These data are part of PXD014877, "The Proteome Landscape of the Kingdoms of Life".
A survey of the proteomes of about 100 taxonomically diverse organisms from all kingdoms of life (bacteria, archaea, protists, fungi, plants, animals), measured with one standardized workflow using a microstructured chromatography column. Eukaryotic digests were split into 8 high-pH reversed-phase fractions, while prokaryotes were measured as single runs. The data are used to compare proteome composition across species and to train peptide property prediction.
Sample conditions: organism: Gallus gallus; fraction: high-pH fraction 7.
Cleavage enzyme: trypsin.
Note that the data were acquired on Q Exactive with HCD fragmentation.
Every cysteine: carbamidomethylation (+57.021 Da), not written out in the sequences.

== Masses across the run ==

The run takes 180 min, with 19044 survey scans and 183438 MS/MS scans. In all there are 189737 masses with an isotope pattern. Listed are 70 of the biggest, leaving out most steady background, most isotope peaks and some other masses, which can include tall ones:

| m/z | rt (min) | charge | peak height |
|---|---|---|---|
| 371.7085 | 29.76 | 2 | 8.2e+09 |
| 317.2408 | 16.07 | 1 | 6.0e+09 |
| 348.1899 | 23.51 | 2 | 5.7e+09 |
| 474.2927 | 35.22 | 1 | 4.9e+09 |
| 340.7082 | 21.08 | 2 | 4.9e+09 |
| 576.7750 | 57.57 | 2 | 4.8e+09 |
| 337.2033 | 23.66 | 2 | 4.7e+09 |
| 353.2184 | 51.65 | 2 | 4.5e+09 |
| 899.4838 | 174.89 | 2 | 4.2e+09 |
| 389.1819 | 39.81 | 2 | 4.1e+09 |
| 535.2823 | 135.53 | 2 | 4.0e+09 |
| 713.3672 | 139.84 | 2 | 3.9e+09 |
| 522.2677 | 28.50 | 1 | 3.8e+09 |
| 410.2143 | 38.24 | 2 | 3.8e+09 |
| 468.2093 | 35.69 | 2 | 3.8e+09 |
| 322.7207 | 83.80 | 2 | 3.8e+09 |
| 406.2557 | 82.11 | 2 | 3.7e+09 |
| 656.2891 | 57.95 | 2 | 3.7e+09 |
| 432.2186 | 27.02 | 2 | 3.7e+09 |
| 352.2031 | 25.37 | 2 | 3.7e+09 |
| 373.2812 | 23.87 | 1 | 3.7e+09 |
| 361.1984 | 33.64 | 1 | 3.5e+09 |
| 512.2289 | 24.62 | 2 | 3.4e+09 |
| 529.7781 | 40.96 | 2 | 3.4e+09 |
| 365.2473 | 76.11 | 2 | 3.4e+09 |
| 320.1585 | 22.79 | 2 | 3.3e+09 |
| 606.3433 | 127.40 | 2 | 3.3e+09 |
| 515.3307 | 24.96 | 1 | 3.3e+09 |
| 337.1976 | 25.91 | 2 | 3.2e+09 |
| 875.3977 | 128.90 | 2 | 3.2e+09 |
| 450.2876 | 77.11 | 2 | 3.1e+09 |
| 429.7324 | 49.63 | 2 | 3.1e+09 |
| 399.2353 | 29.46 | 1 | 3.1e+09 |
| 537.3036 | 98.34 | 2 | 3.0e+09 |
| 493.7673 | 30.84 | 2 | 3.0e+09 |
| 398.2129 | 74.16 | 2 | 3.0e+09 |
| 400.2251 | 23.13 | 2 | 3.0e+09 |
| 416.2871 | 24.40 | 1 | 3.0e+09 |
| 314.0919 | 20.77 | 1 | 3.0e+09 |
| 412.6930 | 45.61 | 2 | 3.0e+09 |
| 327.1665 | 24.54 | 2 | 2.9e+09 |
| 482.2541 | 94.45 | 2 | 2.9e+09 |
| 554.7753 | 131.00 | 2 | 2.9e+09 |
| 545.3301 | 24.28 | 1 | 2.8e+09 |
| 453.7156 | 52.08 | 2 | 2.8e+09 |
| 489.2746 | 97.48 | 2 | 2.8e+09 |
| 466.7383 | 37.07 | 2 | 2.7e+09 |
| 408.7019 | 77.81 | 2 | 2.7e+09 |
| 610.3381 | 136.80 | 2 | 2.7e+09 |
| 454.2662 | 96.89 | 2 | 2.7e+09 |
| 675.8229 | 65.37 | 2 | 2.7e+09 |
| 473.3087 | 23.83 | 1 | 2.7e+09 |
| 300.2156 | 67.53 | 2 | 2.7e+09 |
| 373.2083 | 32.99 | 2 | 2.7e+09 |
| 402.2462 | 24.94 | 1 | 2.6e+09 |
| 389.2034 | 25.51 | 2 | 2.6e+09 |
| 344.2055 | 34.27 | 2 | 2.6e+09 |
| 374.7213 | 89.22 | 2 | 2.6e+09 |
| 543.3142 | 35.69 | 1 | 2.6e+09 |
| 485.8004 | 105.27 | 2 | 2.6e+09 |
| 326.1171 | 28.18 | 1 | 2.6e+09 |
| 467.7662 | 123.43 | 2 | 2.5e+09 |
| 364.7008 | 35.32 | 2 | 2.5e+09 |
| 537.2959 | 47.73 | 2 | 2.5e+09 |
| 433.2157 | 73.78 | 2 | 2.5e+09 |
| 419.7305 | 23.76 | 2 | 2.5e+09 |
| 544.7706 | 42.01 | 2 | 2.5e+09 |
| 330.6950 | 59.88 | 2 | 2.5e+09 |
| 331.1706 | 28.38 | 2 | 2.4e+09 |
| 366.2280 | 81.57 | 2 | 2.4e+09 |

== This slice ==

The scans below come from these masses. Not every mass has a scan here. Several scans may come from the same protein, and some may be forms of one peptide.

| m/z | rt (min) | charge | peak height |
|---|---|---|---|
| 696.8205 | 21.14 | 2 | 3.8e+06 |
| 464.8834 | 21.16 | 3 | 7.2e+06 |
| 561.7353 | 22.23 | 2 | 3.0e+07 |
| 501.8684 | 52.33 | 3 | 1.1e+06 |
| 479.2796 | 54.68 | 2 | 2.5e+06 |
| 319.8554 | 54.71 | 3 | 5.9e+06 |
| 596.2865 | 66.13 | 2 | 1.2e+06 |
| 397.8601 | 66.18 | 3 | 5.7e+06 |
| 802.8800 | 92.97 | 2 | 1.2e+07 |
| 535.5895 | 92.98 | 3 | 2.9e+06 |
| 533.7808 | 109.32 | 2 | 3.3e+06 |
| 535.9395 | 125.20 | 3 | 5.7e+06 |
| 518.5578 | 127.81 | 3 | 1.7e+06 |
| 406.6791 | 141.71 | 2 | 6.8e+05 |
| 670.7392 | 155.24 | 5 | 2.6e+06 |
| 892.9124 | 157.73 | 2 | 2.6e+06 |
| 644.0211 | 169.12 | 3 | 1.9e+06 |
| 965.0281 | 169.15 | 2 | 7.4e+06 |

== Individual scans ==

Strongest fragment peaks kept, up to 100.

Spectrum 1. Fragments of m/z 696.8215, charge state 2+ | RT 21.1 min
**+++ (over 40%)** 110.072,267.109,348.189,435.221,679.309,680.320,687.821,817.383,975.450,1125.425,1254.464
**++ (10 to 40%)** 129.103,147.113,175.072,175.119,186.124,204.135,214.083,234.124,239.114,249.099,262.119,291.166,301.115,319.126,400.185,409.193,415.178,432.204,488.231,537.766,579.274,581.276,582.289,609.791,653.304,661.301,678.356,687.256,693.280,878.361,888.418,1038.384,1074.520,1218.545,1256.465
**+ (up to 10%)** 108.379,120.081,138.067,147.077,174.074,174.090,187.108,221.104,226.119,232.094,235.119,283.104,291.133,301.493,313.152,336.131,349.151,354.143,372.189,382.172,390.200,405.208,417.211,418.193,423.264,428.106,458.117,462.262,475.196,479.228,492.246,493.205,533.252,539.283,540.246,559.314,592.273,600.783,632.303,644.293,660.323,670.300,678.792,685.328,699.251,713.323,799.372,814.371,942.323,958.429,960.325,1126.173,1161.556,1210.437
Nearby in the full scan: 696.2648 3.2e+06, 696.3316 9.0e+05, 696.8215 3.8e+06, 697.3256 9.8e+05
Best match: SSGSVSAHTSSTER
Posterior probability: 99%
Marked peaks:
H immonium 110.072
y9 975.450
y7 817.383
y6 680.320
precursor-H2O^2 687.821
y8 888.418
internal-HT 239.114
y1 175.119
b4-H2O 301.115
y12^2 609.791
y9^2 488.231
b5-H2O 400.185
y5 579.274
b4 319.126
y10 1074.520
y13^2 653.304
y10^2 537.766
y11^2 581.276
y7^2 409.193
b13 1218.545
b2 175.072
b3-H2O 214.083
a8 685.328
b8 713.323
b3 232.094
a5 390.200
y4 492.246
y12-H2O^2 600.783
b9 814.371
internal-HT-H2O 221.104
internal-SV 187.108
a4 291.133
y13-H2O^2 644.293
b5 418.193
a2 147.077
y9-H2O^2 479.228
y11 1161.556
y7-H2O 799.372
y3 405.208
y9-NH3 958.429
Probable co-eluting peptide: HESCGQCTPCR/2 at m/z 696.27, with b2 267.109, b3 354.143, y3 432.204, y4 533.252, y5 693.280, b6 699.251, y7 878.361, y9 1125.425, y10 1254.464

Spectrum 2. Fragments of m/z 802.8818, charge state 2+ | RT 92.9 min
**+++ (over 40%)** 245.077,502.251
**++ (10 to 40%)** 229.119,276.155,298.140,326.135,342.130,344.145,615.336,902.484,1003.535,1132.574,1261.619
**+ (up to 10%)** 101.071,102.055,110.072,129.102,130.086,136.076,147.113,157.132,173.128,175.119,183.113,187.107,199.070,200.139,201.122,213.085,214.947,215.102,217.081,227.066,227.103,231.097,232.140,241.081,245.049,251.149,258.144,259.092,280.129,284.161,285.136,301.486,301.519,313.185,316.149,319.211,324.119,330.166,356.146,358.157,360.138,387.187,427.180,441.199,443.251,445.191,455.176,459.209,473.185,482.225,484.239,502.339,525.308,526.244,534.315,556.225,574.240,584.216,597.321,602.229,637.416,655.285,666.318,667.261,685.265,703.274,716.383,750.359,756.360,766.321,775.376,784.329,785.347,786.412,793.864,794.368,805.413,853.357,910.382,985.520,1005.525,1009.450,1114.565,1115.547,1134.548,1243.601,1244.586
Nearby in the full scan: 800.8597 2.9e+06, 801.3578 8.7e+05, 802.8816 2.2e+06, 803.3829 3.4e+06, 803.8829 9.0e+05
Best match: EDVEETVSTLPEEK
Posterior probability: 99%
Marked peaks:
y4 502.251
b2 245.077
y9 1003.535
y8 902.484
y10 1132.574
y11 1261.619
b3 344.145
b3-H2O 326.135
y5 615.336
internal-EET-H2O 342.130
y2 276.155
internal-VE 229.119
internal-EE 259.092
internal-PEE 356.146
y6 716.383
b4 473.185
b6-H2O 685.265
b2-H2O 227.066
b4-H2O 455.176
a1 102.055
y1 147.113
internal-EE-H2O 241.081
y10-H2O 1114.565
internal-EET 360.138
b7-H2O 784.329
y2-H2O 258.144
b6 703.274
y4-H2O 484.239
internal-TV 201.122
y1-H2O 129.102
precursor-NH3^2 794.368
b5 602.229
b5-H2O 584.216
internal-DV 215.102
y1-NH3 130.086
internal-ET-H2O 213.085
internal-PE 227.103
a3 316.149
internal-VS 187.107
a2 217.081
a4 445.191
internal-ET 231.097
y5-H2O 597.321
internal-VEET 459.209
internal-TV-CO 173.128
internal-ETV 330.166
y11-H2O 1243.601
y3-H2O 387.187
y10-NH3 1115.547
y9-H2O 985.520
y11-NH3 1244.586
internal-TV-H2O 183.113
a5 574.240

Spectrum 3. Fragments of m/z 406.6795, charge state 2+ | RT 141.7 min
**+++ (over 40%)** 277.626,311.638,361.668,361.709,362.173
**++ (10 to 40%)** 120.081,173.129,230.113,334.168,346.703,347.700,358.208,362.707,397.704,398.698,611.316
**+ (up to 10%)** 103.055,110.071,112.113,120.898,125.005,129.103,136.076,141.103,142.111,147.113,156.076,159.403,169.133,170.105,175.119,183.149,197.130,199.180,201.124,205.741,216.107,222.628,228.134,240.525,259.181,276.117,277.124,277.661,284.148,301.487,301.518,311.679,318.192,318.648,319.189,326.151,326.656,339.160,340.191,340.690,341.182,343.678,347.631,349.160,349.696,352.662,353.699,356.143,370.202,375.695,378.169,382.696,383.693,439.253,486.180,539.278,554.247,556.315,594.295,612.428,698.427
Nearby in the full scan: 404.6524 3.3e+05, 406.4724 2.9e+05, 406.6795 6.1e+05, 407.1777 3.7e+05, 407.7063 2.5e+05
Best match: unknown

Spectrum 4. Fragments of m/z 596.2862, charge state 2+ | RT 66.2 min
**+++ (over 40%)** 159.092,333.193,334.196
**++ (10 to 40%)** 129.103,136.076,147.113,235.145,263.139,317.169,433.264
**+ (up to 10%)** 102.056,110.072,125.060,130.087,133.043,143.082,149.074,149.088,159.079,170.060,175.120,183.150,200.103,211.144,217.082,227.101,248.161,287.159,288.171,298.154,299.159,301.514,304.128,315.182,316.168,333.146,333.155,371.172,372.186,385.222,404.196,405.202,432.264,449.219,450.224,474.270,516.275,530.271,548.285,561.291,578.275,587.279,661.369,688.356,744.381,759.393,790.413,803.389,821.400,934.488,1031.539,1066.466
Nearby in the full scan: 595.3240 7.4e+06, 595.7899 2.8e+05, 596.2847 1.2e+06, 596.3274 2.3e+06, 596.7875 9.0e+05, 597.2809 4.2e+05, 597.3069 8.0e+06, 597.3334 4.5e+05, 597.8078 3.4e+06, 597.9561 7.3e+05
Best match: CPLCLYHTK
Posterior probability: 99%
Marked peaks:
y1 147.113
y1-H2O 129.103
Y immonium 136.076
y1-NH3 130.087
precursor-H2O^2 587.279
b3 371.172
y6 821.400
H immonium 110.072
a1 133.043
y7 934.488
y8^2 516.275
y5 661.369
y2 248.161
y4 548.285
y3 385.222
y8 1031.539
y6-H2O 803.389
y4-H2O 530.271

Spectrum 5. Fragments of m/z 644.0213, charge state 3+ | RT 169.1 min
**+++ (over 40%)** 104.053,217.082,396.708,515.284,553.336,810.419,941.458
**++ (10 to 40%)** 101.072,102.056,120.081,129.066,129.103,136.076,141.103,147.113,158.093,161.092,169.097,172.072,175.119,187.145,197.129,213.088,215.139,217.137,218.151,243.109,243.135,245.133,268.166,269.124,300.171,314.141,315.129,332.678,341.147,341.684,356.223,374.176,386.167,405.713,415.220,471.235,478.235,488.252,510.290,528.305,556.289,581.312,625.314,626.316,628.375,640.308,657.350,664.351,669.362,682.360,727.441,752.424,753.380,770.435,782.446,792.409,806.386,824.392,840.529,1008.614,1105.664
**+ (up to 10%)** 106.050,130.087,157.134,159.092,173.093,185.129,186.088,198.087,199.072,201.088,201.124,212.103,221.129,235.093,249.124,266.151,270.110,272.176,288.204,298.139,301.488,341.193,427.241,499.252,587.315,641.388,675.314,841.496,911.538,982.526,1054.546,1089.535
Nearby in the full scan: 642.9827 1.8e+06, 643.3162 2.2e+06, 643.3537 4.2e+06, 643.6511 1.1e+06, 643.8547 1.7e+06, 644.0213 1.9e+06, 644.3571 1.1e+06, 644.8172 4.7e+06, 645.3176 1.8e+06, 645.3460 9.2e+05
Best match: LWAGPDPSPPALVLPAEAK at M+1
Posterior probability: 99%
Marked peaks:
y11^2 553.336
y5 515.284
y6 628.375
y10 1008.614
y2 218.151
y1 147.113
y7 727.441
E immonium 102.056
b2 300.171
y1-H2O 129.103
y8 840.529
b8 824.392
y11 1105.664
b8-H2O 806.386
b6 640.308
y1-NH3 130.087
y2-NH3 201.124
b11 1089.535
a2 272.176
y9 911.538
W immonium 159.092

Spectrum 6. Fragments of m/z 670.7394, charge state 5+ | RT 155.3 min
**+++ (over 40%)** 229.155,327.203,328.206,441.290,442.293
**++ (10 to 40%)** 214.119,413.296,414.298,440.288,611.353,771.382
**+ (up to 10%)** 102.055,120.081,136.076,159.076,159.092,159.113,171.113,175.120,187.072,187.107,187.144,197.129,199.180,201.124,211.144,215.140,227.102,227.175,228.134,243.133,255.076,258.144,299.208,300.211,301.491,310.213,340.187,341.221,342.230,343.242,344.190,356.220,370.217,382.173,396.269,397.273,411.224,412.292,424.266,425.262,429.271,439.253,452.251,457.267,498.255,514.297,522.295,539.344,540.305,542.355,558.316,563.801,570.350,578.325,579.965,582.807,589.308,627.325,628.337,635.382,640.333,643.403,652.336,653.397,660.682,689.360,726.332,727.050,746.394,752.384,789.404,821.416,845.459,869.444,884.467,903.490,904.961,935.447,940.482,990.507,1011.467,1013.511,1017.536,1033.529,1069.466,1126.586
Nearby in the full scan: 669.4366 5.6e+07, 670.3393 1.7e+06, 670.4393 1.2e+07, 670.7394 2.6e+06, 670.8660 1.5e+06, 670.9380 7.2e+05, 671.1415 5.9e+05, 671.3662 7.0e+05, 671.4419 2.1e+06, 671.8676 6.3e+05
Best match: ASPEIAAEDVGEISVAAPHFSSSHLVSHTVFR at M+2
Posterior probability: 90%
Marked peaks:
y15^2 869.444
F immonium 120.081
y17^2 940.482
y19^3 689.360
y17^3 627.325
y15^3 579.965
a3 228.134
y20^3 727.050
y4 522.295
y16^2 904.961
y1 175.120
y19^2 1033.529
y7 845.459
E immonium 102.055
y6 746.394
b2 159.076
y13^2 752.384
b5 498.255
y10-H2O^2 582.807
b7 640.333

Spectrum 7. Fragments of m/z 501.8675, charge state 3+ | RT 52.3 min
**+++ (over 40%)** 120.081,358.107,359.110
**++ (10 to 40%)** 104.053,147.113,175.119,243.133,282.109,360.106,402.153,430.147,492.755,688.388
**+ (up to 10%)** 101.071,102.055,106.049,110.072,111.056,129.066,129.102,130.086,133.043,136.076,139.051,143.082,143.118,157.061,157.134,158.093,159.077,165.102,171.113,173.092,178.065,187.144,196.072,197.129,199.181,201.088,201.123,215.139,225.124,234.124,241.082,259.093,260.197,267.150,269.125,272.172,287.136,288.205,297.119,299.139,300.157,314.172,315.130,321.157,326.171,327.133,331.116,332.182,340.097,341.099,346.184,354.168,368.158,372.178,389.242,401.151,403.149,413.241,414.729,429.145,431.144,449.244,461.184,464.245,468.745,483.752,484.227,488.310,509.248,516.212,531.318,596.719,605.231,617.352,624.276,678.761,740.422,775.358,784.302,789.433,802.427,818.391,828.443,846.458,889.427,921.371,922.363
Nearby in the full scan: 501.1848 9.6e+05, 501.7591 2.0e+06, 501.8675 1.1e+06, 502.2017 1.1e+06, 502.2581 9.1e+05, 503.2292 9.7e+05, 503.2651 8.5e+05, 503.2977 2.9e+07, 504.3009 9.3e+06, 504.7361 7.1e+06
Best match: FFCQHCDYGNR
Posterior probability: 98%
Marked peaks:
F immonium 120.081
y1 175.119
a2 267.150
y9^2 605.231
y6 784.302
y4 509.248
y7^2 461.184
y7 921.371
y10^2 678.761
H immonium 110.072
Y immonium 136.076
Q immonium 101.071
y3 346.184
y5 624.276
y9-NH3^2 596.719
C(cam) immonium 133.043
y8-H2O^2 516.212
y1-NH3 158.093

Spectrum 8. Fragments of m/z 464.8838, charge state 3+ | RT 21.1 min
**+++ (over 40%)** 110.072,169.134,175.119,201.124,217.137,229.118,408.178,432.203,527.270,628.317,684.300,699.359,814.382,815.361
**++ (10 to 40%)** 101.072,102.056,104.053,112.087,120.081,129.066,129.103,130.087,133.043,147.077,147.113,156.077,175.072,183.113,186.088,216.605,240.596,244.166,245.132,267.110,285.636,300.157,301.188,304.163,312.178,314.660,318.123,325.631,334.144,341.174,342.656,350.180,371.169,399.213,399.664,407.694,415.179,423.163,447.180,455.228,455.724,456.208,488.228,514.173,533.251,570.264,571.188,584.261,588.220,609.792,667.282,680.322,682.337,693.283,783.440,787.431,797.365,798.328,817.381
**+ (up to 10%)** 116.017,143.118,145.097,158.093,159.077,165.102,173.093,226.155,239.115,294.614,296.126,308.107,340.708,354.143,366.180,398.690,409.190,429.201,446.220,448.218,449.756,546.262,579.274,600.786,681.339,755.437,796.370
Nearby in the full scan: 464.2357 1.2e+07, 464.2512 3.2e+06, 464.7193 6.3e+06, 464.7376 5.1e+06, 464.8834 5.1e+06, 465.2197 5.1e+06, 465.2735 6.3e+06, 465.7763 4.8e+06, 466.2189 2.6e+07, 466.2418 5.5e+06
The same neutral mass as scan 1, in a different charge state and at about the same time. Shared peaks include that scan's b9, y1, y5, y6, y7, y7^2, y9^2 and y12^2.
Best match: SSGSVSAHTSSTER
Posterior probability: 99%
Marked peaks:
y1 175.119
b9 814.382
H immonium 110.072
b9^2 407.694
a2 147.077
y2 304.163
y6 680.322
y12^2 609.792
y7 817.381
b2 175.072
R-NH3 immonium 112.087
y9^2 488.228
E immonium 102.056
y7^2 409.190
y1-NH3 158.093
b9-H2O^2 398.690
b9-H2O 796.370
y12-H2O^2 600.786
y5 579.274
Probable co-eluting peptide: LDATQSHR/2 at m/z 464.24, with b2 229.118, b3 300.157, y2 312.178, y3 399.213, y4 527.270, y5 628.317, y6 699.359

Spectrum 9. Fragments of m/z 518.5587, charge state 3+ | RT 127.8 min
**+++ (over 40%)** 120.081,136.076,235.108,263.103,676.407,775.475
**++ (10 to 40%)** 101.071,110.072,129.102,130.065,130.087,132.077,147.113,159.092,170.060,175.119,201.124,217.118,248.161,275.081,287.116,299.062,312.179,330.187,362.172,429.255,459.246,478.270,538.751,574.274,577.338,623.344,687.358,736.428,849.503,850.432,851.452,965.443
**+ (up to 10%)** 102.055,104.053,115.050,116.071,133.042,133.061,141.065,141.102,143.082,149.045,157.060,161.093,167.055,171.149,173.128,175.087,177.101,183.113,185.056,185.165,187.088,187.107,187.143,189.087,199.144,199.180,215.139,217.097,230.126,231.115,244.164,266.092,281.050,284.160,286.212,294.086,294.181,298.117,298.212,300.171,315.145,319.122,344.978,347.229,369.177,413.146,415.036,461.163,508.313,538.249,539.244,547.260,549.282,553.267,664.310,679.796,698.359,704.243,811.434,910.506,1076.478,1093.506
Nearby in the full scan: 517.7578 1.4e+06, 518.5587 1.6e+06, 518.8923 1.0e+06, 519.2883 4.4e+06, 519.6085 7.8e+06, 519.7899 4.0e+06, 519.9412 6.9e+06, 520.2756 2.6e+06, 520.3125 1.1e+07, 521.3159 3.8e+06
Best match: NCWQN[+0.9840]YLDFHR
Posterior probability: 98%
Marked peaks:
F immonium 120.081
Y immonium 136.076
y4 574.274
y3 459.246
y1 175.119
y5 687.358
W immonium 159.092
y8-NH3^2 538.751
b2 275.081
y7 965.443
H immonium 110.072
y6 850.432
y2 312.179
Q immonium 101.071
y8-H2O^2 538.249
y3^2 230.126
b5 704.243
y8-NH3 1076.478
C(cam) immonium 133.042
y8 1093.506
b3 461.163
y8^2 547.260

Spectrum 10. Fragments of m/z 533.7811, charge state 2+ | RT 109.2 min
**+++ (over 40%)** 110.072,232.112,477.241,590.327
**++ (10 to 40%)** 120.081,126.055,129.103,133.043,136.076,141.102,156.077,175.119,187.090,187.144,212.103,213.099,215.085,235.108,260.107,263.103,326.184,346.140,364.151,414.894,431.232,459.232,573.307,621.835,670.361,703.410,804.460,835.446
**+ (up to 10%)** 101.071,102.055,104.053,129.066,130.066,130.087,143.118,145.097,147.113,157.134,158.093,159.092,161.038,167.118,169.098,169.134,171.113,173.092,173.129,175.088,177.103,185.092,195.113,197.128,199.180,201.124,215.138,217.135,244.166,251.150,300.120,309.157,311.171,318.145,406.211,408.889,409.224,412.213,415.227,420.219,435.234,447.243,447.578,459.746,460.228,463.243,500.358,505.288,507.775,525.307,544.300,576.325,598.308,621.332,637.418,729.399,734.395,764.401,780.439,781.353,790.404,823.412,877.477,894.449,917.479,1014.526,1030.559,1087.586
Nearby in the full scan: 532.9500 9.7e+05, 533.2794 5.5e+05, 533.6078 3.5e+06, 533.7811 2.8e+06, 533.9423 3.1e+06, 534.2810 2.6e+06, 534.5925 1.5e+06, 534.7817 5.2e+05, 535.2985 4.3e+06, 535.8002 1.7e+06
Best match: DFTILGSGTR
Posterior probability: 99%
Marked peaks:
b5 590.327
b4 477.241
a2 235.108
F immonium 120.081
b3-H2O 346.140
y8 804.460
y7 703.410
b3 364.151
b2 263.103
y1 175.119
b4-H2O 459.232
y6-NH3 573.307
y4 420.219
y1-NH3 158.093

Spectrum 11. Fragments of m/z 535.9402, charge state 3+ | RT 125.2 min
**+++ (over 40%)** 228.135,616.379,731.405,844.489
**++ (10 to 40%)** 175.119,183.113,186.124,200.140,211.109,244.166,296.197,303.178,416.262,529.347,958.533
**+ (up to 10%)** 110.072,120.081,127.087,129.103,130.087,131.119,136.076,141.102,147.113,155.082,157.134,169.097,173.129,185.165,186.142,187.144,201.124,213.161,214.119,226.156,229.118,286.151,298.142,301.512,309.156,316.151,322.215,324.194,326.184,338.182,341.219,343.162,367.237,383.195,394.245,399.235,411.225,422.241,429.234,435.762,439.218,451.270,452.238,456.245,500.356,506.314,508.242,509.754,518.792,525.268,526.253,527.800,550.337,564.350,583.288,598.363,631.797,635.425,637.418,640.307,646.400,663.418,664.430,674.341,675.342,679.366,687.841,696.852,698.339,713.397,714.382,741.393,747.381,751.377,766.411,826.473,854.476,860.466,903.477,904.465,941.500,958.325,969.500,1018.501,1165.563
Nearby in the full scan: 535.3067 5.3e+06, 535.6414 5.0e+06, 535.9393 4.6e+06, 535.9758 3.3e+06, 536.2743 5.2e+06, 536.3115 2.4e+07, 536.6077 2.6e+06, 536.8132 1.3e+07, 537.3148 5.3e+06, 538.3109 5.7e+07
Best match: NVLNFDHSDLIYR
Posterior probability: 90%
Marked peaks:
a2 186.124
y1 175.119
y11^2 696.852
H immonium 110.072
y6 766.411
b2 214.119
F immonium 120.081
y7 903.477
y10^2 640.307
y7^2 452.238
y8 1018.501
Y immonium 136.076
y9^2 583.288
y4 564.350
y2 338.182
y10-NH3^2 631.797
y8^2 509.754
y9 1165.563
y11-H2O^2 687.841
y3 451.270

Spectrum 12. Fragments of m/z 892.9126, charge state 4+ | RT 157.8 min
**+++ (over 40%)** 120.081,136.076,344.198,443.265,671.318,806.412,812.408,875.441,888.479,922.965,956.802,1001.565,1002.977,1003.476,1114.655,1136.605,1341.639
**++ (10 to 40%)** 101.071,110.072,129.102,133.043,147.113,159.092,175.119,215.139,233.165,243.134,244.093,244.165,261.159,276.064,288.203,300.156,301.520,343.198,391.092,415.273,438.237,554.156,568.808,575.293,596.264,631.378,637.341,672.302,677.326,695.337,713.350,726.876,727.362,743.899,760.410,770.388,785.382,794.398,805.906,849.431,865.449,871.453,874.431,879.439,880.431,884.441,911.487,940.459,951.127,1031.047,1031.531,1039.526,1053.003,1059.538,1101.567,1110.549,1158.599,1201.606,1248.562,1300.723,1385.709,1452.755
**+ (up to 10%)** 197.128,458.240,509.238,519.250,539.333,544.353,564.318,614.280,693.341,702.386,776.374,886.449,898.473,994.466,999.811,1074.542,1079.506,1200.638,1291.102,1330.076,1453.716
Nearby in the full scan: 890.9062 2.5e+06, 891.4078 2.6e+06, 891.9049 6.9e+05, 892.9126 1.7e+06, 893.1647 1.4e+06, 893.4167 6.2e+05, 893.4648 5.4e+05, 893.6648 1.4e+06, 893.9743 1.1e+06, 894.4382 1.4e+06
Best match: EPSVNSVVVYDCDVCSFASPNMHSVLVHYQK at M+1
Posterior probability: 85%
Next best: DPSVNTVVVYDCDVCSFASPNMHSVLVHYQK at M+1, probability 5%
More than one peptide fits the precursor and some of the fragments.
Marked peaks (first sequence):
y17^2 iso1 1003.476
y17^2 1002.977
Y immonium 136.076
y16^2 922.965
b8 812.408
y14^2 iso1 806.412
F immonium 120.081
b9 911.487
C(cam) immonium 133.043
y12^2 726.876
y13^2 770.388
y4 575.293
y15^2 879.439
y14^2 805.906
b8-H2O 794.398
internal-YDCD 554.156
y1 147.113
internal-DCD 391.092
Q immonium 101.071
b7-H2O 695.337
b7 713.350
y1-H2O 129.102
y3 438.237
H immonium 110.072
y12 1452.755
b6-H2O 596.264
y17-NH3^2 994.466
b5-H2O 509.238
b6 614.280
b10 1074.542

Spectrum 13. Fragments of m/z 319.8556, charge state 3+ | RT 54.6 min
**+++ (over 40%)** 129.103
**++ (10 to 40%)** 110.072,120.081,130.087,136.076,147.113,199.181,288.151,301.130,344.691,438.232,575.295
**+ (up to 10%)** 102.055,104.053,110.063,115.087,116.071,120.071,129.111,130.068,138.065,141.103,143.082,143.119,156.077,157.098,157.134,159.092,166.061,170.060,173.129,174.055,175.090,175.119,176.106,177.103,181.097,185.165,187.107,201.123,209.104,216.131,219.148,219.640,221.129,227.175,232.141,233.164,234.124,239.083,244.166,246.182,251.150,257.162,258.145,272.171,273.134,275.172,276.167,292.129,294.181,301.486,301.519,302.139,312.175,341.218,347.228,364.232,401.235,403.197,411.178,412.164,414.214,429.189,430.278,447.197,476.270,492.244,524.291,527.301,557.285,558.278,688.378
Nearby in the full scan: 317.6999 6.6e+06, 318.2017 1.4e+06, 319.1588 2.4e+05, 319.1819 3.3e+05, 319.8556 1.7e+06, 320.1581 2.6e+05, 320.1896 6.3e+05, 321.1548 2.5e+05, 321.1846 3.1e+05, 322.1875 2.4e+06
Best match: GVLIHYQK
Posterior probability: 99%
Marked peaks:
a2 129.103
H immonium 110.072
y4 575.295
internal-LI-CO 199.181
y4^2 288.151
y1 147.113
Y immonium 136.076
y1-NH3 130.087
internal-HY 301.130
y3 438.232
y5^2 344.691
internal-IH 251.150
internal-LIH 364.232
b2 157.098
internal-HY-CO 273.134
y6^2 401.235
y2 275.172
internal-YQ 292.129
y5 688.378
y2-NH3 258.145
internal-IHY 414.214
internal-HYQ 429.189
y2-H2O 257.162
internal-LI 227.175
internal-LIHY 527.301
y4-H2O 557.285

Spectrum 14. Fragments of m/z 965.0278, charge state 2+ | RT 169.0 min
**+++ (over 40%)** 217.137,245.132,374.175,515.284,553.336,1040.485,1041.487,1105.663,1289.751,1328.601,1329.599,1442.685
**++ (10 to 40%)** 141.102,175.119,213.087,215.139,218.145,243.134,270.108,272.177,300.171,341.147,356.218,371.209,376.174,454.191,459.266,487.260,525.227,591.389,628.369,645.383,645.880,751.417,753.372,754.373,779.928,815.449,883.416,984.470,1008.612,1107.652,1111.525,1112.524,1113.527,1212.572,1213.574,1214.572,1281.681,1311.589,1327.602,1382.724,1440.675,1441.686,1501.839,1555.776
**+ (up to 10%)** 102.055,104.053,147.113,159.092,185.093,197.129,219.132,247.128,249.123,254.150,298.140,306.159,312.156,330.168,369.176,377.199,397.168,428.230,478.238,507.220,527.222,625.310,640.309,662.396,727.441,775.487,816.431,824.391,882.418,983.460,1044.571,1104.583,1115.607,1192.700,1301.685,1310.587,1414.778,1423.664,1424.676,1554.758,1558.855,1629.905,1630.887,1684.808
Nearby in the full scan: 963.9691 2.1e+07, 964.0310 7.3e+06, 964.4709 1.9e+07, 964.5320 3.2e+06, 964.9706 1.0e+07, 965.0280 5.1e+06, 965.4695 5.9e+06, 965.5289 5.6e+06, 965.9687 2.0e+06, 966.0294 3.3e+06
Best match: LWAGPDPSPPALVLPAEAK
Posterior probability: 99%
Marked peaks:
y11 1105.663
y5 515.284
y13 1289.751
y11^2 553.336
b2 300.171
y6 628.369
internal-AGPD 341.147
a2 272.177
y13^2 iso1 645.880
y16^2 779.928
y17^2 815.449
internal-GPD 270.108
y13^2 645.383
y10 1008.612
b3 371.209
internal-PPALVL 591.389
y15 1501.839
y15^2 751.417
b6 640.309
y12 1192.700
b8 824.391
y7 727.441
y16 1558.855
internal-PAE 298.140
b4 428.230
b14 1414.778
W immonium 159.092
internal-PAEA 369.176
E immonium 102.055
b13 1301.685
y3-NH3 330.168
y1 147.113

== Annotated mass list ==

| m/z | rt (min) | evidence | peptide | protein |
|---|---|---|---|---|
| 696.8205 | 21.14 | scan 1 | SSGSVSAHTSSTER | ZNF462 |
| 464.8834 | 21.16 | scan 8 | SSGSVSAHTSSTER | ZNF462 |
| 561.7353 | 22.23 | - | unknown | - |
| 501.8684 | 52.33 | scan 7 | FFCQHCDYGNR | ZNF462 |
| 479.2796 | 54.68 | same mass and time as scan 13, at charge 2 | GVLIHYQK | ZNF462 |
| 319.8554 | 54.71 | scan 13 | GVLIHYQK | ZNF462 |
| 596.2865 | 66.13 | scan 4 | CPLCLYHTK | ZNF462 |
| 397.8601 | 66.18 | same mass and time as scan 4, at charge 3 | CPLCLYHTK | ZNF462 |
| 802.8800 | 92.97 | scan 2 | EDVEETVSTLPEEK | ZNF462 |
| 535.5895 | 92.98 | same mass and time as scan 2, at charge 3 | EDVEETVSTLPEEK | ZNF462 |
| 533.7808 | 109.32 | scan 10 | DFTILGSGTR | ZNF462 |
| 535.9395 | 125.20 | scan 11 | NVLNFDHSDLIYR | ZNF462 |
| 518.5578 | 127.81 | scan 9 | NCWQN[+0.9840]YLDFHR | Cytochrome c oxidase subunit 6B1 (A0A8V0X6I3) |
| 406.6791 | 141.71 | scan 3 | unknown | - |
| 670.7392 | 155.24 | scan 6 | ASPEIAAEDVGEISVAAPHFSSSHLVSHTVFR at M+2 | ZNF462 |
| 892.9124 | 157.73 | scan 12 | EPSVNSVVVYDCDVCSFASPNMHSVLVHYQK at M+1 | ZNF462 |
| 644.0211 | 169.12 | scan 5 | LWAGPDPSPPALVLPAEAK at M+1 | ZNF462 |
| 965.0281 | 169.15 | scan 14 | LWAGPDPSPPALVLPAEAK | ZNF462 |

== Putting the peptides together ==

- Scans 1, 2, 4, 5, 6, 7, 8, 10, 11, 12, 13 and 14: 10 peptides of Zinc finger protein 462 (ZNF462, A0A8V0YNC3). These scans cover residues 872-884, 979-1009, 1150-1160, 1164-1171, 1201-1214, 1306-1324, 1586-1617, 1831-1840, 2264-2272 and 2460-2473 of its 2509 residues.